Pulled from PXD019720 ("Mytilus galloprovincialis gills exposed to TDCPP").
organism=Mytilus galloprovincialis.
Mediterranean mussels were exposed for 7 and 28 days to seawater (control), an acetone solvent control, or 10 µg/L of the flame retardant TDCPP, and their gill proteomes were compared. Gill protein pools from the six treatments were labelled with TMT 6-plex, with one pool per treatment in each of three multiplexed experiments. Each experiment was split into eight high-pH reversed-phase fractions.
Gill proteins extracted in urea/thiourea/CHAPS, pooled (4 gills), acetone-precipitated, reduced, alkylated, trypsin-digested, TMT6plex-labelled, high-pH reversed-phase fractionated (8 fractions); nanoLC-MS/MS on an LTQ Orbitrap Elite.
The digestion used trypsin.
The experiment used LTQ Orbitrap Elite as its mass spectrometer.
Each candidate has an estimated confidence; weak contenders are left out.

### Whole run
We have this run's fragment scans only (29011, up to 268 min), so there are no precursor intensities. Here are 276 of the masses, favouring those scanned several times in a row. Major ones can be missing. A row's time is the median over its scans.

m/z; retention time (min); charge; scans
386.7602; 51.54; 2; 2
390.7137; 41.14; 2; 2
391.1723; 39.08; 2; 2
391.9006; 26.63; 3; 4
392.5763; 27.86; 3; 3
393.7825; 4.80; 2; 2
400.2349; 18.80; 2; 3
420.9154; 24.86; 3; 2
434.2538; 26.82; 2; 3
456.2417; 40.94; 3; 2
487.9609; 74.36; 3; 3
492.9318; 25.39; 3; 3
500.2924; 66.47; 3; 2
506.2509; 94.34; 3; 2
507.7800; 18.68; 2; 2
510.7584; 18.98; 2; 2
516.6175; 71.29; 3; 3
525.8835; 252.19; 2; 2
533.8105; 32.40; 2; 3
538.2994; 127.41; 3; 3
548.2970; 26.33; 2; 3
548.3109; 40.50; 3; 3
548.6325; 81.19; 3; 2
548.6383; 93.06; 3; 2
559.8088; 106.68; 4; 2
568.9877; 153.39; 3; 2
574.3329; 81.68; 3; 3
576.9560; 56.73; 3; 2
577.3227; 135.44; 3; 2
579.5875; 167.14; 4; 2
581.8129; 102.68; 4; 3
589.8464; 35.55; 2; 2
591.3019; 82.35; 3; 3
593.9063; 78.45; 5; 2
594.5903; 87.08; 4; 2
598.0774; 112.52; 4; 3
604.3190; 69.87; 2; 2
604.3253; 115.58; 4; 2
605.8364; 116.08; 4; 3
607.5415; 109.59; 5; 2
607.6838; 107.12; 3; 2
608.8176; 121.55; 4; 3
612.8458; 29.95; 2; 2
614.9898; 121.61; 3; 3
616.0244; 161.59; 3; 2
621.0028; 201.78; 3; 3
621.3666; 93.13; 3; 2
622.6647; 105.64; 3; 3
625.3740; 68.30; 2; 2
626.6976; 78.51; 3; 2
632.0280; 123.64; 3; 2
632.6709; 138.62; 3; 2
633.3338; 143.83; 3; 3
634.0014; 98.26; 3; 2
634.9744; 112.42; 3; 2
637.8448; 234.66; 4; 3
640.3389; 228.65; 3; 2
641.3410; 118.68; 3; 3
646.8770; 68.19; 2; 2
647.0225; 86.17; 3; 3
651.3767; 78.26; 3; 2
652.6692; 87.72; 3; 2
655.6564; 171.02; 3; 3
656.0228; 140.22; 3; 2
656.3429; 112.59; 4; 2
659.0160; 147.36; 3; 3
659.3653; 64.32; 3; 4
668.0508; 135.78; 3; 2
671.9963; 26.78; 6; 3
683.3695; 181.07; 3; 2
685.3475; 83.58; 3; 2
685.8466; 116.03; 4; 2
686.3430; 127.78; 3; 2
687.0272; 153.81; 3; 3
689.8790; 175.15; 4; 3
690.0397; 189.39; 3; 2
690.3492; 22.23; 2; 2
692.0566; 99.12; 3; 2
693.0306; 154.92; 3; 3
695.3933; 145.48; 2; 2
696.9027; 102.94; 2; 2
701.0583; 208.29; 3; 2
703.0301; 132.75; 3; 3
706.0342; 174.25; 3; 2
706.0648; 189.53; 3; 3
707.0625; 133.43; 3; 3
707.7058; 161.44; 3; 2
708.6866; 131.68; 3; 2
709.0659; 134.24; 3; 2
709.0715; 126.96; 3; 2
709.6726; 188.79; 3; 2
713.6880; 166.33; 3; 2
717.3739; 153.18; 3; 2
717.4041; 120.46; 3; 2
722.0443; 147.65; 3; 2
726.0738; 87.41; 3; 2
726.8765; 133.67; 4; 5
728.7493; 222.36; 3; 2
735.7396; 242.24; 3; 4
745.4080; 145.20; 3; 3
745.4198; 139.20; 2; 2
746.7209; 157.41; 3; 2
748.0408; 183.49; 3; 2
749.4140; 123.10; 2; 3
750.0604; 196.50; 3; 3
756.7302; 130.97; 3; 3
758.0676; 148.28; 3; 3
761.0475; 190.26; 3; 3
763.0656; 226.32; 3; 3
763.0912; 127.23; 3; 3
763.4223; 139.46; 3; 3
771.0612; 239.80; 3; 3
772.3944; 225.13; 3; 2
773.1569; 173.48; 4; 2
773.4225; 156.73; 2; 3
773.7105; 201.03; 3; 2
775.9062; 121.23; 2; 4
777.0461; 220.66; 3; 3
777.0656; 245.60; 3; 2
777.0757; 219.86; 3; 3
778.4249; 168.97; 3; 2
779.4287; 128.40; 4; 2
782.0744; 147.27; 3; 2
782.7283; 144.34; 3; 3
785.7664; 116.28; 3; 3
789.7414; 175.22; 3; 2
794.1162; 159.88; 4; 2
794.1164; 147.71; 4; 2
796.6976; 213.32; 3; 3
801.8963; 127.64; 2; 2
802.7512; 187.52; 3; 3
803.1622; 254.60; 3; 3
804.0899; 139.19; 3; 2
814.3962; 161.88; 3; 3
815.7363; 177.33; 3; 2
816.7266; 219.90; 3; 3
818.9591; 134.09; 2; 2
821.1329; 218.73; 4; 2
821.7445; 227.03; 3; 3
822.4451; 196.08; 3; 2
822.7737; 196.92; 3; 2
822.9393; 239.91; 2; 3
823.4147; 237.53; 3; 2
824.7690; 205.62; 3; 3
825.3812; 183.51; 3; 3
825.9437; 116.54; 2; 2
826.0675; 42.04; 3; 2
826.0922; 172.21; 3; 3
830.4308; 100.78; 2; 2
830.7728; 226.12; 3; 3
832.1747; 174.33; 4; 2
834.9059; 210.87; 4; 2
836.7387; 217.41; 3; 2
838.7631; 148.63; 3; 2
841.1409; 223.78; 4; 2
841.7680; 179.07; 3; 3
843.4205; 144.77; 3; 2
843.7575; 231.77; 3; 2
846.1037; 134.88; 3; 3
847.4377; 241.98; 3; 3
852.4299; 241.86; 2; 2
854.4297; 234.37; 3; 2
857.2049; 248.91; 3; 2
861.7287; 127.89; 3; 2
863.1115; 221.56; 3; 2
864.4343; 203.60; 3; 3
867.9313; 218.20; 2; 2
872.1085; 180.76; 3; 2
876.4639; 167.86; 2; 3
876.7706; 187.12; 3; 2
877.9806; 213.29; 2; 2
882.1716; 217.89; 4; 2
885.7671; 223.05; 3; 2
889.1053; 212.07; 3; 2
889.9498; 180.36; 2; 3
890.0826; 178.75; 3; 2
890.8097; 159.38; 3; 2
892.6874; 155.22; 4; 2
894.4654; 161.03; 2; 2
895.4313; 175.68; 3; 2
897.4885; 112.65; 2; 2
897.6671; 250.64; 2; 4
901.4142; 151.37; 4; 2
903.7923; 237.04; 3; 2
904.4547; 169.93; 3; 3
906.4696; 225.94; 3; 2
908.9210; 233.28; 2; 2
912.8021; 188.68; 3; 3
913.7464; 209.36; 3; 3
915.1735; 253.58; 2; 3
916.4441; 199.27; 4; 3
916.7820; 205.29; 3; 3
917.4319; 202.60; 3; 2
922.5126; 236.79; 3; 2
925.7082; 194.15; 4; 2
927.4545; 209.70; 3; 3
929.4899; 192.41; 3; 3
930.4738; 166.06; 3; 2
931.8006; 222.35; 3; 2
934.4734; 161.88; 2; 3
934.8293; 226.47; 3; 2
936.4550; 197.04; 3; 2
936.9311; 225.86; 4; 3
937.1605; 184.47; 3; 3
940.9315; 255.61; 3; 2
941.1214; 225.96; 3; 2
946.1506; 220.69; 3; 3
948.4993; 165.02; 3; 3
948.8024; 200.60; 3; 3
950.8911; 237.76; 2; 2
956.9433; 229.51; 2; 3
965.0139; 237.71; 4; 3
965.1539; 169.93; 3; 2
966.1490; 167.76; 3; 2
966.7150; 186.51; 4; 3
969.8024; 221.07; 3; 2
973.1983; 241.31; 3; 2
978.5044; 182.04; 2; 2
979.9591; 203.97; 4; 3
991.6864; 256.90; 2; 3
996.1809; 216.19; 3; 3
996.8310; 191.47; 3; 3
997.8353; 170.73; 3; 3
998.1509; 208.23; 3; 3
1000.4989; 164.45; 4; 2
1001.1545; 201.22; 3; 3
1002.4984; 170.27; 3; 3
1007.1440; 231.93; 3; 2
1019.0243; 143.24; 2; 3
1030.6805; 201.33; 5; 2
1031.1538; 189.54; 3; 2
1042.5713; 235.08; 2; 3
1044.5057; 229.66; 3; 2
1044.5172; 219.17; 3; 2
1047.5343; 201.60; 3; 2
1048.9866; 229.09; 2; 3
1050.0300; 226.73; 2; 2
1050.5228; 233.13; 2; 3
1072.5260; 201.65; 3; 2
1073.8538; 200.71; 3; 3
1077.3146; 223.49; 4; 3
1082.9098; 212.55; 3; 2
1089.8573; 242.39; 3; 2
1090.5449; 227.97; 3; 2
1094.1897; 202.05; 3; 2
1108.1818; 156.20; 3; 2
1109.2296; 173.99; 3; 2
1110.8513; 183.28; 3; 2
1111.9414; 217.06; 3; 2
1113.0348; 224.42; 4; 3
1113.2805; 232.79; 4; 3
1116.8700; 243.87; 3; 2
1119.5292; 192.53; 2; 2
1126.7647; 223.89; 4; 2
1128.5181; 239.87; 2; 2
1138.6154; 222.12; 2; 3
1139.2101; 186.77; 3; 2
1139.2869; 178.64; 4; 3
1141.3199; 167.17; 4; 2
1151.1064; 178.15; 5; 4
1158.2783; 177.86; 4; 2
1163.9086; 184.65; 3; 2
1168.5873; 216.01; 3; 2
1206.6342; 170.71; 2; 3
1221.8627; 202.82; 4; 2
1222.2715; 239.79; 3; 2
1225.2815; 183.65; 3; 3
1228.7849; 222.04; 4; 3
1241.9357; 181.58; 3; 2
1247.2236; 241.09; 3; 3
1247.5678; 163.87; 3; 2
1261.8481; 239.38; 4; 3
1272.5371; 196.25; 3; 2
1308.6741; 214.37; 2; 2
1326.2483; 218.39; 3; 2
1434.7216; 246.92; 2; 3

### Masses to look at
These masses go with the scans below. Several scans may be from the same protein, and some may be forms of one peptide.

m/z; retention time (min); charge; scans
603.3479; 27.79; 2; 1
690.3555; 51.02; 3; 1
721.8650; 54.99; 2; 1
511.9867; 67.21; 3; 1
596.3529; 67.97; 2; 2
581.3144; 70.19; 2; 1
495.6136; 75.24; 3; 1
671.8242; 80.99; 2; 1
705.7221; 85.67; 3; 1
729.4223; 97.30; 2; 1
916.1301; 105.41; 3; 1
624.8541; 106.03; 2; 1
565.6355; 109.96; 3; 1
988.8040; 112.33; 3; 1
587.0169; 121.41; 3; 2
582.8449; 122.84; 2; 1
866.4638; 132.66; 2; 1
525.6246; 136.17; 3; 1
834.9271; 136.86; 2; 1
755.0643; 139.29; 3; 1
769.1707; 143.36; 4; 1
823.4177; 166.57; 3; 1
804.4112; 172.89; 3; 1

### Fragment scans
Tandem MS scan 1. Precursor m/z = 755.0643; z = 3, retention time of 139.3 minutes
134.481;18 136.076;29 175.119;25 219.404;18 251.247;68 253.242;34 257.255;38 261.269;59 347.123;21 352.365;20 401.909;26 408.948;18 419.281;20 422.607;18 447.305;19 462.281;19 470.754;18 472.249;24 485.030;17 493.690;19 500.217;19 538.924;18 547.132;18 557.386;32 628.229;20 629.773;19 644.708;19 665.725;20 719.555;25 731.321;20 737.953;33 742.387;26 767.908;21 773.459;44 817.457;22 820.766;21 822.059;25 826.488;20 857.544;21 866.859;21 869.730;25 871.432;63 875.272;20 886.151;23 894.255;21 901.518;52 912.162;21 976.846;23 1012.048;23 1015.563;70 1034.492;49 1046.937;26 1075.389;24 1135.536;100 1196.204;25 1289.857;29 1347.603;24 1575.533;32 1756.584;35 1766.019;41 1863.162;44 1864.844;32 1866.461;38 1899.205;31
Assigned peaks:
| m/z | ion |
|---|---|
| 175.12 | y1 |
| 742.39 | y7 |
| 871.43 | y8 |
| 1034.49 | y9 |
| 1135.54 | y10 |
| 557.39 | b3 |
| 773.46 | b5 |
| 901.52 | b6 |
| 1015.56 | b7 |
| 136.08 | Y immonium |
ID: (+229.16)-TLLTDQNITYEEVNAGPR
Confidence in the match: 0.99

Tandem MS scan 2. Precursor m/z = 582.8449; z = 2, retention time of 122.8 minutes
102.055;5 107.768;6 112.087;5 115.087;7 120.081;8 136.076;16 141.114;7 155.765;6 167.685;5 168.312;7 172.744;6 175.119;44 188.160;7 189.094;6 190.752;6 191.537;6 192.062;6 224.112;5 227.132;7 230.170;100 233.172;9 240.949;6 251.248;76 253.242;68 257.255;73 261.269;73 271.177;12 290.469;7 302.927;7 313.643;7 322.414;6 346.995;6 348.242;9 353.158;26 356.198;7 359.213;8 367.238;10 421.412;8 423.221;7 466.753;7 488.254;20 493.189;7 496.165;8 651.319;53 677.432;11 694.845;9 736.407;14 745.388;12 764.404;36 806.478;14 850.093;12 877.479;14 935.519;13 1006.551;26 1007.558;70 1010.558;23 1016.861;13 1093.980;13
Assigned peaks:
| m/z | ion |
|---|---|
| 175.12 | y1 |
| 677.43 | y5 |
| 806.48 | y6 |
| 359.21 | b1 |
| 488.25 | b2 |
| 651.32 | b3 |
| 764.40 | b4 |
| 877.48 | b5 |
| 271.18 | y2-NH3 |
| 736.41 | a4 |
| 102.06 | E immonium |
| 112.09 | R-NH3 immonium |
| 136.08 | Y immonium |
| 230.17 | whole tag |
ID: (+229.16)-EEYLLIR
Confidence in the match: 0.99

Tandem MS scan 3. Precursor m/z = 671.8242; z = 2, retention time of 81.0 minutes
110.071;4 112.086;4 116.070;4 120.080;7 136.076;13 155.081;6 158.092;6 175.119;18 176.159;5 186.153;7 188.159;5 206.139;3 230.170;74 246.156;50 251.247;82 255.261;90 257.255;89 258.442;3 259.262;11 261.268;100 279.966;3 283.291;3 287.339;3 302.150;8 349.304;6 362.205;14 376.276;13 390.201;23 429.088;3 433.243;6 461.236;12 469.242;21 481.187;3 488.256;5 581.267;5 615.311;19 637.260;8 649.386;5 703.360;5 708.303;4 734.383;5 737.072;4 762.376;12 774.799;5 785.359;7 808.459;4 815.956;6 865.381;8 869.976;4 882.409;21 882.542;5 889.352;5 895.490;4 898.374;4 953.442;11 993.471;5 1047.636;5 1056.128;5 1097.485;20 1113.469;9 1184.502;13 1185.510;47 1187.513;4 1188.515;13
Assigned peaks:
| m/z | ion |
|---|---|
| 175.12 | y1 |
| 246.16 | y2 |
| 581.27 | y5 |
| 785.36 | y7 |
| 882.41 | y8 |
| 953.44 | y9 |
| 390.20 | b1 |
| 461.24 | b2 |
| 615.31 | b4 |
| 762.38 | b5 |
| 1097.49 | b8 |
| 158.09 | y1-NH3 |
| 865.38 | y8-NH3 |
| 362.21 | a1 |
| 433.24 | a2 |
| 734.38 | a5 |
| 302.15 | int PGF |
| 637.26 | int PGFYGD |
| 112.09 | R-NH3 immonium |
| 120.08 | F immonium |
| 136.08 | Y immonium |
| 230.17 | whole tag |
ID: (+229.16)-C(+57.02)APGFYGDAR
Confidence in the match: 0.99

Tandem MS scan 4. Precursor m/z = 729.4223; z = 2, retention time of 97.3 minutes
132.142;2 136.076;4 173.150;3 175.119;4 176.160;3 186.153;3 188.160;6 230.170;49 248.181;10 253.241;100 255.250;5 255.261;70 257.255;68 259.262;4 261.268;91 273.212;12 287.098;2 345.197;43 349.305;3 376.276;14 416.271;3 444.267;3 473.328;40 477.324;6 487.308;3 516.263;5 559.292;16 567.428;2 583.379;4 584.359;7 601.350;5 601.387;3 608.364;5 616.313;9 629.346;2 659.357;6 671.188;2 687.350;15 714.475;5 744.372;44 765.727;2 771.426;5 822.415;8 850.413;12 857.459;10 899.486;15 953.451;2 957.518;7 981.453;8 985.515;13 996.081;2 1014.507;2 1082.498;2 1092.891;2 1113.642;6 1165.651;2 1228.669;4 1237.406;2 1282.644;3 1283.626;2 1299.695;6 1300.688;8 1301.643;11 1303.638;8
Assigned peaks:
| m/z | ion |
|---|---|
| 376.28 | y1 |
| 473.33 | y2 |
| 601.39 | y3 |
| 714.48 | y4 |
| 1113.64 | y8 |
| 345.20 | b1 |
| 516.26 | b3 |
| 629.35 | b4 |
| 744.37 | b5 |
| 857.46 | b6 |
| 985.52 | b7 |
| 583.38 | y3-H2O |
| 584.36 | y3-NH3 |
| 601.35 | a4 |
| 957.52 | a7 |
| 230.17 | whole tag |
ID: (+229.16)-N(+0.98)GNIDIQPK(+229.16)
Confidence in the match: 0.99

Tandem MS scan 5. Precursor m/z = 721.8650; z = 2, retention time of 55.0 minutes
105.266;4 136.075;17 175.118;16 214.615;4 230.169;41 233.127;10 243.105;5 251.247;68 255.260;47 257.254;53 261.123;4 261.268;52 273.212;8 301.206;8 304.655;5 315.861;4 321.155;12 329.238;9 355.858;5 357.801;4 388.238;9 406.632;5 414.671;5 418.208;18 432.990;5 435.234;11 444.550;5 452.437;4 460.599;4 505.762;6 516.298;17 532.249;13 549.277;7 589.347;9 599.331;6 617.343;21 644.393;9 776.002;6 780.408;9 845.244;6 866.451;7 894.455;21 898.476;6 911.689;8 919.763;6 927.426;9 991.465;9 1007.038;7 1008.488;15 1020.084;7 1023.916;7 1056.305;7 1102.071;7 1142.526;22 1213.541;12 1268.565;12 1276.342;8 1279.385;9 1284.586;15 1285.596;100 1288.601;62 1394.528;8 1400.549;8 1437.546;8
Assigned peaks:
| m/z | ion |
|---|---|
| 175.12 | y1 |
| 435.23 | y3 |
| 549.28 | y4 |
| 927.43 | y7 |
| 1142.53 | y9 |
| 301.21 | b1 |
| 388.24 | b2 |
| 516.30 | b3 |
| 617.34 | b4 |
| 780.41 | b5 |
| 894.46 | b6 |
| 1008.49 | b7 |
| 321.16 | y2-NH3 |
| 418.21 | y3-NH3 |
| 532.25 | y4-NH3 |
| 599.33 | b4-H2O |
| 991.47 | b7-NH3 |
| 273.21 | a1 |
| 589.35 | a4 |
| 866.45 | a6 |
| 136.08 | Y immonium |
| 230.17 | whole tag |
ID: (+229.16)-ASQTYNNPYR
Confidence in the match: 0.99

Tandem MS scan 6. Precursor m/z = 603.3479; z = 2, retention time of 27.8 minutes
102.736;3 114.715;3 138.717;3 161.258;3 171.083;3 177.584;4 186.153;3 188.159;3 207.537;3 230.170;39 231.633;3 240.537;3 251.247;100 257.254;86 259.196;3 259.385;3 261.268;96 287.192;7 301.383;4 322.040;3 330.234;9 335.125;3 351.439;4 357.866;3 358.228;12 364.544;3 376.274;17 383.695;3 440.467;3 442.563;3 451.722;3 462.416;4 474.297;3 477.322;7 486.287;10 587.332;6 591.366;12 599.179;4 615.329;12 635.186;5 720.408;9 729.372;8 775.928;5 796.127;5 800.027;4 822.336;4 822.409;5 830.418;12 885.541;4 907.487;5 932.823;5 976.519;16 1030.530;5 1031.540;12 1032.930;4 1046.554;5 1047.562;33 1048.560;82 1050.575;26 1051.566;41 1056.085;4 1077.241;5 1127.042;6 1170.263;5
Assigned peaks:
| m/z | ion |
|---|---|
| 376.27 | y1 |
| 477.32 | y2 |
| 591.37 | y3 |
| 720.41 | y4 |
| 287.19 | b1 |
| 358.23 | b2 |
| 486.29 | b3 |
| 615.33 | b4 |
| 729.37 | b5 |
| 830.42 | b6 |
| 259.20 | a1 |
| 330.23 | a2 |
| 587.33 | a4 |
| 230.17 | whole tag |
ID: (+229.16)-GAQENTK(+229.16)
Confidence in the match: 0.90

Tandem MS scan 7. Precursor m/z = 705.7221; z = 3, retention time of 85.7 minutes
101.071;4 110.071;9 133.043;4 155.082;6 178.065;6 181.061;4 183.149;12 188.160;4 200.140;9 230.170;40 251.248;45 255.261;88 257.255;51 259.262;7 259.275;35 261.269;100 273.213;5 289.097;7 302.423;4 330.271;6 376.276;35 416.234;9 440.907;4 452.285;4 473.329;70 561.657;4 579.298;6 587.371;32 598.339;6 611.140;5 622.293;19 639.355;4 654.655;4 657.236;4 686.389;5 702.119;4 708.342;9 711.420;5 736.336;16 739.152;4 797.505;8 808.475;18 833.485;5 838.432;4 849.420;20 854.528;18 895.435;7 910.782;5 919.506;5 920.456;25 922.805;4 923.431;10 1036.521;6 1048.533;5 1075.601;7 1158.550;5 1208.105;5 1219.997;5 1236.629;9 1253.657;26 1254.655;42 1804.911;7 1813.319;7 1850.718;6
Assigned peaks:
| m/z | ion |
|---|---|
| 376.28 | y1 |
| 473.33 | y2 |
| 587.37 | y3 |
| 797.51 | y5 |
| 854.53 | y6 |
| 622.29 | b5 |
| 736.34 | b6 |
| 849.42 | b7 |
| 920.46 | b8 |
| 200.14 | a2 |
| 708.34 | a6 |
| 101.07 | Q immonium |
| 110.07 | H immonium |
| 230.17 | whole tag |
ID: NIQHENLAQNVGPINPK(+229.16)
Confidence in the match: 0.99

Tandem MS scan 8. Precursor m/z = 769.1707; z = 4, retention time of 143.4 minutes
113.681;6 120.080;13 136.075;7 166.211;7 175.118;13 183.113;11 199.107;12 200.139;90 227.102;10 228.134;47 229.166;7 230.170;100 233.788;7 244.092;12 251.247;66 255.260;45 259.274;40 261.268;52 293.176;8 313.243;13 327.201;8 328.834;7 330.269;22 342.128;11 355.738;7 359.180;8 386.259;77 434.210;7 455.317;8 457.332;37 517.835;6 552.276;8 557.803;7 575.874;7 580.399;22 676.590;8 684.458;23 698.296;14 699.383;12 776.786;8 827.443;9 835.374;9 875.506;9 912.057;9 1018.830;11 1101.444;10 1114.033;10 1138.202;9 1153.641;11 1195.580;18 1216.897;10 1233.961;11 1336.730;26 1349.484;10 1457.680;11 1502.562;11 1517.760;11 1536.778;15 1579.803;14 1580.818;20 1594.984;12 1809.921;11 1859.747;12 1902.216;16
Assigned peaks:
| m/z | ion |
|---|---|
| 175.12 | y1 |
| 552.28 | y4 |
| 1336.73 | y9 |
| 1579.80 | y11 |
| 228.13 | b2 |
| 327.20 | b3 |
| 684.46 | b4 |
| 1153.64 | b8 |
| 200.14 | a2 |
| 342.13 | int PED |
| 698.30 | int PEDQLD |
| 699.38 | int K(+229.16)PED |
| 120.08 | F immonium |
| 230.17 | whole tag |
| 1580.82 | y11 isotope |
ID: NLVK(+229.16)PEDQLDLNEGQLK(+229.16)EEFTR
Confidence in the match: 0.90

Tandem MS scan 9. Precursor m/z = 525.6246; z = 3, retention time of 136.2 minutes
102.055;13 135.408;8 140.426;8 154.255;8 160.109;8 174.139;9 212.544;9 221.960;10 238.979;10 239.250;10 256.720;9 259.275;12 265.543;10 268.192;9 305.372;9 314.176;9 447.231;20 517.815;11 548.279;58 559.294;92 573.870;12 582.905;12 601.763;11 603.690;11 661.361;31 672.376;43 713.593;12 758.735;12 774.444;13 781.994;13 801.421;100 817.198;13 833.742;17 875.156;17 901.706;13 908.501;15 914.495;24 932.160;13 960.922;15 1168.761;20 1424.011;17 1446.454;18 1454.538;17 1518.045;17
Assigned peaks:
| m/z | ion |
|---|---|
| 447.23 | y4 |
| 548.28 | y5 |
| 661.36 | y6 |
| 774.44 | y7 |
| 559.29 | b3 |
| 672.38 | b4 |
| 801.42 | b5 |
| 914.50 | b6 |
| 102.06 | E immonium |
ID: (+229.16)-DVDIEIITSGQR
Confidence in the match: 0.99

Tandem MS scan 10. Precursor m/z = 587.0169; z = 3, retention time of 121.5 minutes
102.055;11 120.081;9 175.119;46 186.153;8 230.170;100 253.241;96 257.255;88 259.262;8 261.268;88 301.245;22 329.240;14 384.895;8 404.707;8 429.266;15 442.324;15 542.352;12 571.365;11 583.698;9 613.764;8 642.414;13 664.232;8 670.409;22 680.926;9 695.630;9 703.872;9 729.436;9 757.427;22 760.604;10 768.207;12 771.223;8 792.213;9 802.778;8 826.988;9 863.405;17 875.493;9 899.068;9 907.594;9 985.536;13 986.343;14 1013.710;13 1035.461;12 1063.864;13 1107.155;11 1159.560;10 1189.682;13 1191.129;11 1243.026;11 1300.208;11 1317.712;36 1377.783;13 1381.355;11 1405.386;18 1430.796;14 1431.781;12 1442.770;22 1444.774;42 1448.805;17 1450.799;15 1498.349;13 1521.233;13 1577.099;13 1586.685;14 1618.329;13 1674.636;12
Assigned peaks:
| m/z | ion |
|---|---|
| 175.12 | y1 |
| 1317.71 | y9 |
| 1430.80 | y10 |
| 329.24 | b1 |
| 442.32 | b2 |
| 571.37 | b3 |
| 757.43 | b5 |
| 985.54 | b7 |
| 301.25 | a1 |
| 729.44 | a5 |
| 102.06 | E immonium |
| 230.17 | whole tag |
ID: (+229.16)-VLEGEVEK(+229.16)LER
Confidence in the match: 0.98

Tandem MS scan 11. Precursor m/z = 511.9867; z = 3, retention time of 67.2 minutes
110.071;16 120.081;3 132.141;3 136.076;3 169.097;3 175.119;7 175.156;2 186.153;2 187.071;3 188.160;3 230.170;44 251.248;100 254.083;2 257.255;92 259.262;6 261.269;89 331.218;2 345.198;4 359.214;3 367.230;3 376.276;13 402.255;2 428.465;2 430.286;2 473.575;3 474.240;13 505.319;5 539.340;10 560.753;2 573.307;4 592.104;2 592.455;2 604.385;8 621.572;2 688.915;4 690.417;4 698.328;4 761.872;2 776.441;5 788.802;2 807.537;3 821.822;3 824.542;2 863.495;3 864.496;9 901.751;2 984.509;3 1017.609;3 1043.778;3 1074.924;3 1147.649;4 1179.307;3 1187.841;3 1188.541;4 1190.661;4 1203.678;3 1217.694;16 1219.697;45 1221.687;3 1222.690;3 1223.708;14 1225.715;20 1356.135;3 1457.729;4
Assigned peaks:
| m/z | ion |
|---|---|
| 376.28 | y1 |
| 505.32 | y2 |
| 604.39 | y3 |
| 359.21 | b1 |
| 474.24 | b2 |
| 573.31 | b3 |
| 331.22 | a1 |
| 230.17 | whole tag |
ID: (+229.16)-EDVK(+229.16)VEK(+229.16)
Confidence in the match: 0.80

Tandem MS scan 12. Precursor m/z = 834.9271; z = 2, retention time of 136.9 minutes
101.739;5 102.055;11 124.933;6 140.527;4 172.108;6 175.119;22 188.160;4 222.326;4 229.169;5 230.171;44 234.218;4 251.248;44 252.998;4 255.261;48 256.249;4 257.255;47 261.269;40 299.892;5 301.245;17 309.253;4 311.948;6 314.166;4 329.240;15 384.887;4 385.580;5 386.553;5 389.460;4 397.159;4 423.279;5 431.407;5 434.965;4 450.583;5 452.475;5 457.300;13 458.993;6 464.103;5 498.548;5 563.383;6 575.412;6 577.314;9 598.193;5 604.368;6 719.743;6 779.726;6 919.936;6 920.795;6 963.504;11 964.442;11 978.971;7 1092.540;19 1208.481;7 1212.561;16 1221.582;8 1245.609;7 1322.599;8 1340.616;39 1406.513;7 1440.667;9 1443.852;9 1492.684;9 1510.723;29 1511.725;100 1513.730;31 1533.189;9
Assigned peaks:
| m/z | ion |
|---|---|
| 175.12 | y1 |
| 577.31 | y5 |
| 964.44 | y8 |
| 1212.56 | y10 |
| 1340.62 | y11 |
| 329.24 | b1 |
| 457.30 | b2 |
| 604.37 | b3 |
| 963.50 | b6 |
| 1092.54 | b7 |
| 1322.60 | y11-H2O |
| 301.25 | a1 |
| 102.06 | E immonium |
| 230.17 | whole tag |
ID: (+229.16)-VQFTEEEISAMR
Confidence in the match: 0.99

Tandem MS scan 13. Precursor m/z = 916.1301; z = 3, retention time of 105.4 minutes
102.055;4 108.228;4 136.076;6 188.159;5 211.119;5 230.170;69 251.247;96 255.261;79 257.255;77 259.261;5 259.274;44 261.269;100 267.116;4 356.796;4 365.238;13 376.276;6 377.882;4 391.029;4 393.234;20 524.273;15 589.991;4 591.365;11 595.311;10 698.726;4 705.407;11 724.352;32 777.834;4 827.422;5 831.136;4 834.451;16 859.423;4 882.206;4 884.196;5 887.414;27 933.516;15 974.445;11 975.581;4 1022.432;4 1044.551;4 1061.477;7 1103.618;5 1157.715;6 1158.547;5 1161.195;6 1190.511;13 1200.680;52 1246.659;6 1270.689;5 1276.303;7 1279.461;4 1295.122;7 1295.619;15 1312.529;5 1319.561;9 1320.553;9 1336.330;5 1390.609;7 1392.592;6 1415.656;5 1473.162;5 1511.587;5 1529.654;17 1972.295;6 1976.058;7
Assigned peaks:
| m/z | ion |
|---|---|
| 376.28 | y1 |
| 591.37 | y3 |
| 705.41 | y4 |
| 834.45 | y5 |
| 933.52 | y6 |
| 1103.62 | y8 |
| 1200.68 | y9 |
| 393.23 | b1 |
| 524.27 | b2 |
| 595.31 | b3 |
| 724.35 | b4 |
| 887.41 | b5 |
| 974.45 | b6 |
| 1061.48 | b7 |
| 1190.51 | b8 |
| 1319.56 | b9 |
| 1390.61 | b10 |
| 365.24 | a1 |
| 859.42 | a5 |
| 102.06 | E immonium |
| 136.08 | Y immonium |
| 230.17 | whole tag |
| 1320.55 | b9 isotope |
ID: (+229.16)-YMAEYSSEEARPGIVENSQK(+229.16)
Confidence in the match: 0.99

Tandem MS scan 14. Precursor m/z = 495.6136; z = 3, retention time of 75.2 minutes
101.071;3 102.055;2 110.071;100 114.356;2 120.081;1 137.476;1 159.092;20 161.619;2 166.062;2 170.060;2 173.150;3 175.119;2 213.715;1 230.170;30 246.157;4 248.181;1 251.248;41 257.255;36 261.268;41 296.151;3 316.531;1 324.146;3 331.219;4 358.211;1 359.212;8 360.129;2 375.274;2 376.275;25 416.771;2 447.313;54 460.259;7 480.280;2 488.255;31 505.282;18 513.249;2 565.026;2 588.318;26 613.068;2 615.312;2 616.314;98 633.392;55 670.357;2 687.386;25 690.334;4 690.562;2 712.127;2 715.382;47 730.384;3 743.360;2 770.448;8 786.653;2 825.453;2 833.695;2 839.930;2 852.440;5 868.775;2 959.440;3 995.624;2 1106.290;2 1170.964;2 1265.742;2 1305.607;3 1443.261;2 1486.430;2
Assigned peaks:
| m/z | ion |
|---|---|
| 376.28 | y1 |
| 447.31 | y2 |
| 633.39 | y3 |
| 770.45 | y4 |
| 359.21 | b1 |
| 488.26 | b2 |
| 616.31 | b3 |
| 715.38 | b4 |
| 852.44 | b5 |
| 331.22 | a1 |
| 460.26 | a2 |
| 588.32 | a3 |
| 687.39 | a4 |
| 296.15 | int HW-CO |
| 324.15 | int HW |
| 101.07 | Q immonium |
| 102.06 | E immonium |
| 110.07 | H immonium |
| 159.09 | W immonium |
| 230.17 | whole tag |
ID: (+229.16)-EEQVHWAK(+229.16)
Confidence in the match: 0.99

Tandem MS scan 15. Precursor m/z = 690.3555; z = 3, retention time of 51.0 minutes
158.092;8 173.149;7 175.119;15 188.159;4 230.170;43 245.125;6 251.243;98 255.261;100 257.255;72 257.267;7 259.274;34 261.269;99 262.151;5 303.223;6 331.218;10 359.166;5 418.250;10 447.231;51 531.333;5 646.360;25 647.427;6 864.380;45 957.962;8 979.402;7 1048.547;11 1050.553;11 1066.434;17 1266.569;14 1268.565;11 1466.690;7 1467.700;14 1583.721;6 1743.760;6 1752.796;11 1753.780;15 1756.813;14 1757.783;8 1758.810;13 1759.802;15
Assigned peaks:
| m/z | ion |
|---|---|
| 175.12 | y1 |
| 262.15 | y2 |
| 447.23 | y4 |
| 864.38 | y8 |
| 979.40 | y9 |
| 1066.43 | y10 |
| 331.22 | b1 |
| 418.25 | b2 |
| 531.33 | b3 |
| 646.36 | b4 |
| 158.09 | y1-NH3 |
| 245.13 | y2-NH3 |
| 359.17 | y3-NH3 |
| 303.22 | a1 |
| 230.17 | whole tag |
ID: (+229.16)-TSIDK(+229.16)SDTSNDANSR
Confidence in the match: 0.99

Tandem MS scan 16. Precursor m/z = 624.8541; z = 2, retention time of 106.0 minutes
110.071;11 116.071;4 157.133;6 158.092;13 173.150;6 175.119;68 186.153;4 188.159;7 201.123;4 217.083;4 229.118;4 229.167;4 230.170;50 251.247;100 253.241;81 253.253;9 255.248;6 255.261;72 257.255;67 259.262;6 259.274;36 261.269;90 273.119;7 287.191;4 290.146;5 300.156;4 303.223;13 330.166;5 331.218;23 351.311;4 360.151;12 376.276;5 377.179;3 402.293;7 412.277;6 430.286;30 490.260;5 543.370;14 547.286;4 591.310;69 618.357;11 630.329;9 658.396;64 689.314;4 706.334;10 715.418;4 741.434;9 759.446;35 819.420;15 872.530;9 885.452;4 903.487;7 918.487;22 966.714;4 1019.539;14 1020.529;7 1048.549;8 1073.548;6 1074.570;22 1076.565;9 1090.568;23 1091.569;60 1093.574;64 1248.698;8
Assigned peaks:
| m/z | ion |
|---|---|
| 175.12 | y1 |
| 290.15 | y2 |
| 377.18 | y3 |
| 490.26 | y4 |
| 591.31 | y5 |
| 706.33 | y6 |
| 819.42 | y7 |
| 918.49 | y8 |
| 331.22 | b1 |
| 430.29 | b2 |
| 543.37 | b3 |
| 658.40 | b4 |
| 759.45 | b5 |
| 872.53 | b6 |
| 158.09 | y1-NH3 |
| 273.12 | y2-NH3 |
| 360.15 | y3-NH3 |
| 689.31 | y6-NH3 |
| 412.28 | b2-H2O |
| 741.43 | b5-H2O |
| 303.22 | a1 |
| 402.29 | a2 |
| 1248.70 | precursor |
| 330.17 | int IDT |
| 230.17 | whole tag |
ID: (+229.16)-TVIDTLSDR
Confidence in the match: 0.99

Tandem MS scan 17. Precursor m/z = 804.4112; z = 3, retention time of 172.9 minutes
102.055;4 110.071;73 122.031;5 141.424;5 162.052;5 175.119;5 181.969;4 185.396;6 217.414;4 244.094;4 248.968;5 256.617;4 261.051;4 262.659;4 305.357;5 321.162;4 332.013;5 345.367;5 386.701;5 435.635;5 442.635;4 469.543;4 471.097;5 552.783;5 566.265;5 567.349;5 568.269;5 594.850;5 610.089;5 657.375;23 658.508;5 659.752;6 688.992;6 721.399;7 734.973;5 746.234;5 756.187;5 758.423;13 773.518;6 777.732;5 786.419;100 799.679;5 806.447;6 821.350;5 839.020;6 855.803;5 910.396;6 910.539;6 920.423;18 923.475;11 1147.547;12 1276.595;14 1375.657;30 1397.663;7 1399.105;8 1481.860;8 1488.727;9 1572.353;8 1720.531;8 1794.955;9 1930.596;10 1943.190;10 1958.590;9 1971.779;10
Assigned peaks:
| m/z | ion |
|---|---|
| 175.12 | y1 |
| 821.35 | y7 |
| 920.42 | y8 |
| 1147.55 | y10 |
| 1276.60 | y11 |
| 1375.66 | y12 |
| 1488.73 | y13 |
| 657.38 | b4 |
| 786.42 | b5 |
| 923.48 | b6 |
| 758.42 | a5 |
| 244.09 | int NE |
| 102.06 | E immonium |
| 110.07 | H immonium |
ID: (+229.16)-LANEEHIVENIVSNEMANR
Confidence in the match: 0.99

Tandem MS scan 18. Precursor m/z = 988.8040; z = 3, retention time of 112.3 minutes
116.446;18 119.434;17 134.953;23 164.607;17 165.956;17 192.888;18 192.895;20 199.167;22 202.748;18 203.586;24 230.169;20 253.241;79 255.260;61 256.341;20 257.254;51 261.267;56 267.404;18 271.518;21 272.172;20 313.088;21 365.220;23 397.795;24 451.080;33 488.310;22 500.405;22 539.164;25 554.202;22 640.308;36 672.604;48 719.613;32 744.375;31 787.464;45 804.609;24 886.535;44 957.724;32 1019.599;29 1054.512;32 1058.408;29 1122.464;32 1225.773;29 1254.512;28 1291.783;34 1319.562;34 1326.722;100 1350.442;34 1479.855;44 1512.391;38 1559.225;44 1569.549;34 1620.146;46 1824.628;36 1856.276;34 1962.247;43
Assigned peaks:
| m/z | ion |
|---|---|
| 272.17 | y2 |
| 787.46 | y7 |
| 886.54 | y8 |
| 1326.72 | y12 |
| 1122.46 | b8 |
| 230.17 | whole tag |
ID: (+229.16)-SDC(+57.02)RDGSDELNC(+57.02)PSQQVTISITPR
Confidence in the match: 0.60

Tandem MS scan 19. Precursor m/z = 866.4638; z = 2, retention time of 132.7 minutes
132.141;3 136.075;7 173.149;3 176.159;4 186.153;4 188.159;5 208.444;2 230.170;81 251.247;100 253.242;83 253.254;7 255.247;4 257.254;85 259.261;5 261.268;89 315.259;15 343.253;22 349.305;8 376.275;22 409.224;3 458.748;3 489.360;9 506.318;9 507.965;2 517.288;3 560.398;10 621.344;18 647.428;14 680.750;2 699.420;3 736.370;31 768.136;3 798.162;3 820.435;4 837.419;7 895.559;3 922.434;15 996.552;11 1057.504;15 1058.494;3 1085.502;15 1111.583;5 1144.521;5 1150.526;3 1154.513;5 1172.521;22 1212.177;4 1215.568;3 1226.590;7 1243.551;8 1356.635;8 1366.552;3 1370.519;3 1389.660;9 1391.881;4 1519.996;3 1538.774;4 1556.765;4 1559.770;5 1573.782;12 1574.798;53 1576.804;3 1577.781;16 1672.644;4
Assigned peaks:
| m/z | ion |
|---|---|
| 376.28 | y1 |
| 489.36 | y2 |
| 560.40 | y3 |
| 647.43 | y4 |
| 996.55 | y7 |
| 1111.58 | y8 |
| 1389.66 | y10 |
| 343.25 | b1 |
| 506.32 | b2 |
| 621.34 | b3 |
| 736.37 | b4 |
| 922.43 | b6 |
| 1085.50 | b7 |
| 1172.52 | b8 |
| 1243.55 | b9 |
| 1356.64 | b10 |
| 1154.51 | b8-H2O |
| 315.26 | a1 |
| 1057.50 | a7 |
| 1215.57 | a9 |
| 136.08 | Y immonium |
| 230.17 | whole tag |
ID: (+229.16)-LYDDEGYSALK(+229.16)
Confidence in the match: 0.99

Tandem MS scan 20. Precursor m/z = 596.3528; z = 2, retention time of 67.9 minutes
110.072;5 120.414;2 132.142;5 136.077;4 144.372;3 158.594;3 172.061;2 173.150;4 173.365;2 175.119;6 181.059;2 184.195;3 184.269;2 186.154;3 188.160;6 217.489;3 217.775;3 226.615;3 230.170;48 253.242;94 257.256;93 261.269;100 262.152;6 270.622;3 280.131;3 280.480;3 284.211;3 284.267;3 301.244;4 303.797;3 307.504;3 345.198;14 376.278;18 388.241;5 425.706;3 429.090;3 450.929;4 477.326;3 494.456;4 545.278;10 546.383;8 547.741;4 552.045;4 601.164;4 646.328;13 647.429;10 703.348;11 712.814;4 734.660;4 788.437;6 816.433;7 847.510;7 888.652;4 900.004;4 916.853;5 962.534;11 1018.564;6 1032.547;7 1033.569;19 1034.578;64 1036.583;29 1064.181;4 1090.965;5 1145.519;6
Assigned peaks:
| m/z | ion |
|---|---|
| 376.28 | y1 |
| 546.38 | y3 |
| 647.43 | y4 |
| 847.51 | y6 |
| 345.20 | b1 |
| 545.28 | b3 |
| 646.33 | b4 |
| 703.35 | b5 |
| 816.43 | b6 |
| 388.24 | a2 |
| 788.44 | a6 |
| 230.17 | whole tag |
ID: (+229.16)-DAETGLK(+229.16)
Confidence in the match: 0.90

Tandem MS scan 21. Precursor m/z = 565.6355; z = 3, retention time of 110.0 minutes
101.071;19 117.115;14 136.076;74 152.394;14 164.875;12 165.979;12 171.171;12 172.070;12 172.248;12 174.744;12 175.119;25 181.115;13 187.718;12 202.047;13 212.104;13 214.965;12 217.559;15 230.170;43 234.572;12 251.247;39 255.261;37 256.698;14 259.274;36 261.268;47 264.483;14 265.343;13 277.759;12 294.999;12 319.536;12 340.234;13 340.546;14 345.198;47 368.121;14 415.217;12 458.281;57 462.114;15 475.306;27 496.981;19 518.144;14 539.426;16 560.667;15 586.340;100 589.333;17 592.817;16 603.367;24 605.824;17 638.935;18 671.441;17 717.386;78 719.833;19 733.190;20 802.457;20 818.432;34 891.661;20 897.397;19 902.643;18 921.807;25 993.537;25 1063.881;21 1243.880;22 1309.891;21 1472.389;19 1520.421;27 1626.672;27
Assigned peaks:
| m/z | ion |
|---|---|
| 175.12 | y1 |
| 589.33 | y5 |
| 717.39 | y7 |
| 818.43 | y8 |
| 345.20 | b1 |
| 458.28 | b2 |
| 586.34 | b3 |
| 415.22 | int TEAI |
| 101.07 | Q immonium |
| 136.08 | Y immonium |
| 230.17 | whole tag |
ID: (+229.16)-DIQQYTGATEAIR
Confidence in the match: 0.99

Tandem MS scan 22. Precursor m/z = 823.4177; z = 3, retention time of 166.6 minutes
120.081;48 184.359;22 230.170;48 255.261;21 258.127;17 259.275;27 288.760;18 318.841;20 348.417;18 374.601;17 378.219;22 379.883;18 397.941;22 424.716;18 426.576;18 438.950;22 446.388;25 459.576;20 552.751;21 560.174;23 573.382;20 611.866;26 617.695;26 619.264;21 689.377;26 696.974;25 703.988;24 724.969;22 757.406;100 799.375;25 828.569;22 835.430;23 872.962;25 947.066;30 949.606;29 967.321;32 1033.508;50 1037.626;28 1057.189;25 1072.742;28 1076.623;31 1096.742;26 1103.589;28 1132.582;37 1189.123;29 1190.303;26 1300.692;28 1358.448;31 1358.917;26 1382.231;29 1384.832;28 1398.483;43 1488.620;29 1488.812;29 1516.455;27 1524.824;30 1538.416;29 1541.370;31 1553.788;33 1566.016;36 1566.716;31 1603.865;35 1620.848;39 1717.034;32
Assigned peaks:
| m/z | ion |
|---|---|
| 835.43 | y5 |
| 757.41 | b5 |
| 1033.51 | b7 |
| 1132.58 | b8 |
| 689.38 | y4-H2O |
| 120.08 | F immonium |
| 230.17 | whole tag |
ID: (+229.16)-IADNNFEVIDC(+57.02)LQSDEK(+229.16)
Confidence in the match: 0.40

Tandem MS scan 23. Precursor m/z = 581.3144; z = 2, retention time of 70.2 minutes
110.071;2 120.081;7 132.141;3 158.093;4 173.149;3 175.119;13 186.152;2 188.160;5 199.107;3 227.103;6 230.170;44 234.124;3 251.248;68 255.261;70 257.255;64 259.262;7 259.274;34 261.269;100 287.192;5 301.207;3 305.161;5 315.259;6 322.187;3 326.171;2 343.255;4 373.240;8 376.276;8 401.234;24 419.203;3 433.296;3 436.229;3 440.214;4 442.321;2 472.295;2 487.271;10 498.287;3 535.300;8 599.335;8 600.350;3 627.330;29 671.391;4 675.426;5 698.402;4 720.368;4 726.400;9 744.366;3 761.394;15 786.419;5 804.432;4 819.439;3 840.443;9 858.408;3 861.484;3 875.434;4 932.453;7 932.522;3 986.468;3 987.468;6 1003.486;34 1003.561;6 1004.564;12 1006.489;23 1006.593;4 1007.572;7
Assigned peaks:
| m/z | ion |
|---|---|
| 175.12 | y1 |
| 322.19 | y2 |
| 436.23 | y3 |
| 535.30 | y4 |
| 761.39 | y6 |
| 875.43 | y7 |
| 287.19 | b1 |
| 401.23 | b2 |
| 498.29 | b3 |
| 627.33 | b4 |
| 726.40 | b5 |
| 840.44 | b6 |
| 158.09 | y1-NH3 |
| 305.16 | y2-NH3 |
| 419.20 | y3-NH3 |
| 744.37 | y6-NH3 |
| 858.41 | y7-NH3 |
| 373.24 | a2 |
| 599.34 | a4 |
| 698.40 | a5 |
| 326.17 | int PEV |
| 440.21 | int NPEV |
| 120.08 | F immonium |
| 230.17 | whole tag |
ID: (+229.16)-GNPEVNFR
Confidence in the match: 0.99

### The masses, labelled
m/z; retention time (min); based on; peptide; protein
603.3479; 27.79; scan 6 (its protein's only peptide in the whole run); (+229.16)-GAQENTK(+229.16); Leucine zipper and CTNNBIP1 domain-containing protein (A0A8B6BQY0) (rests on one peptide)
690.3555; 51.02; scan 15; (+229.16)-TSIDK(+229.16)SDTSNDANSR; Dynein intermediate chain 1, axonemal (A0A8B6GJK9)
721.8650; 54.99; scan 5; (+229.16)-ASQTYNNPYR; Dynein intermediate chain 1, axonemal (A0A8B6GJK9)
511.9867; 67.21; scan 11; (+229.16)-EDVK(+229.16)VEK(+229.16) (uncertain); Golgi apparatus protein 1 (A0A8B6HJY5), if the peptide is right
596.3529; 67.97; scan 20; (+229.16)-DAETGLK(+229.16); Ras GTPase-activating-like protein IQGAP1 (A0A8B6EJ05)
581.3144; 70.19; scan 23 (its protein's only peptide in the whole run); (+229.16)-GNPEVNFR; Uncharacterized protein (A0A8B6DMT7) (rests on one peptide)
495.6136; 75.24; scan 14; (+229.16)-EEQVHWAK(+229.16); 14-3-3 protein epsilon (A0A8B6CCD5)
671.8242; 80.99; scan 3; (+229.16)-C(+57.02)APGFYGDAR; Heparan sulfate proteoglycan 2 (Perlecan) (A0A8B6H9R0)
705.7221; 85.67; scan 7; NIQHENLAQNVGPINPK(+229.16); Golgi apparatus protein 1 (A0A8B6HJY5)
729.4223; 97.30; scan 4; (+229.16)-N(+0.98)GNIDIQPK(+229.16); Heparan sulfate proteoglycan 2 (Perlecan) (A0A8B6H9R0)
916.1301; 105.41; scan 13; (+229.16)-YMAEYSSEEARPGIVENSQK(+229.16); 14-3-3 protein epsilon (A0A8B6CCD5)
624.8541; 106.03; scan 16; (+229.16)-TVIDTLSDR; 2-oxoglutarate dehydrogenase, mitochondrial (A0A8B6CYF0)
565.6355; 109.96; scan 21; (+229.16)-DIQQYTGATEAIR; CYRIA/CYRIB Rac1 binding domain-containing protein (A0A8B6FTK4)
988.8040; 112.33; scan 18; (+229.16)-SDC(+57.02)RDGSDELNC(+57.02)PSQQVTISITPR (uncertain); Heparan sulfate proteoglycan 2 (Perlecan) (A0A8B6H9R0), if the peptide is right
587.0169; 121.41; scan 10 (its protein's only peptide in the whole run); (+229.16)-VLEGEVEK(+229.16)LER; Transforming acidic coiled-coil-containing protein 2 (A0A8B6EF92) (rests on one peptide)
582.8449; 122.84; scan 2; (+229.16)-EEYLLIR; Ras GTPase-activating-like protein IQGAP1 (A0A8B6EJ05)
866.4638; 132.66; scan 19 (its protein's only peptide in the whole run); (+229.16)-LYDDEGYSALK(+229.16); Translocon-associated protein subunit delta (A0A8B6GCA5) (rests on one peptide)
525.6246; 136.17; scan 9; (+229.16)-DVDIEIITSGQR; Heparan sulfate proteoglycan 2 (Perlecan) (A0A8B6H9R0)
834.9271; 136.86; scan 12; (+229.16)-VQFTEEEISAMR; Ras GTPase-activating-like protein IQGAP1 (A0A8B6EJ05)
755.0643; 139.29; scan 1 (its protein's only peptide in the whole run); (+229.16)-TLLTDQNITYEEVNAGPR; glutathione transferase (A0A8B6DSG8) (rests on one peptide)
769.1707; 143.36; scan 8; NLVK(+229.16)PEDQLDLNEGQLK(+229.16)EEFTR; Dynein intermediate chain 1, axonemal (A0A8B6GJK9)
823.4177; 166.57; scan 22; (+229.16)-IADNNFEVIDC(+57.02)LQSDEK(+229.16) (only a guess); Golgi apparatus protein 1 (A0A8B6HJY5), if the peptide is right
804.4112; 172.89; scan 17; (+229.16)-LANEEHIVENIVSNEMANR; CYRIA/CYRIB Rac1 binding domain-containing protein (A0A8B6FTK4)

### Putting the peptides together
- Scans 2, 12 and 20: 3 peptides of Ras GTPase-activating-like protein IQGAP1 (MGAL_10B071058, A0A8B6EJ05). These scans cover residues 176-187, 624-630 and 1017-1023 of its 1665 residues.
- Scans 3, 4 and 9: 3 peptides of Heparan sulfate proteoglycan 2 (Perlecan) (MGAL_10B082162, A0A8B6H9R0). These scans cover residues 875-883, 1852-1861 and 2095-2106 of its 2284 residues. Scan 18 may belong here too.
- Scans 5, 8 and 15: 3 peptides of Dynein intermediate chain 1, axonemal (MGAL_10B006669, A0A8B6GJK9). These scans cover residues 50-71, 197-206 and 568-582 of its 715 residues.
- Scans 13 and 14: 2 peptides of 14-3-3 protein epsilon (MGAL_10B073787, A0A8B6CCD5). These scans cover residues 7-14 and 136-155 of its 248 residues.
- Scans 17 and 21: 2 peptides of CYRIA/CYRIB Rac1 binding domain-containing protein (MGAL_10B050588, A0A8B6FTK4). These scans cover residues 53-65 and 169-187 of its 327 residues.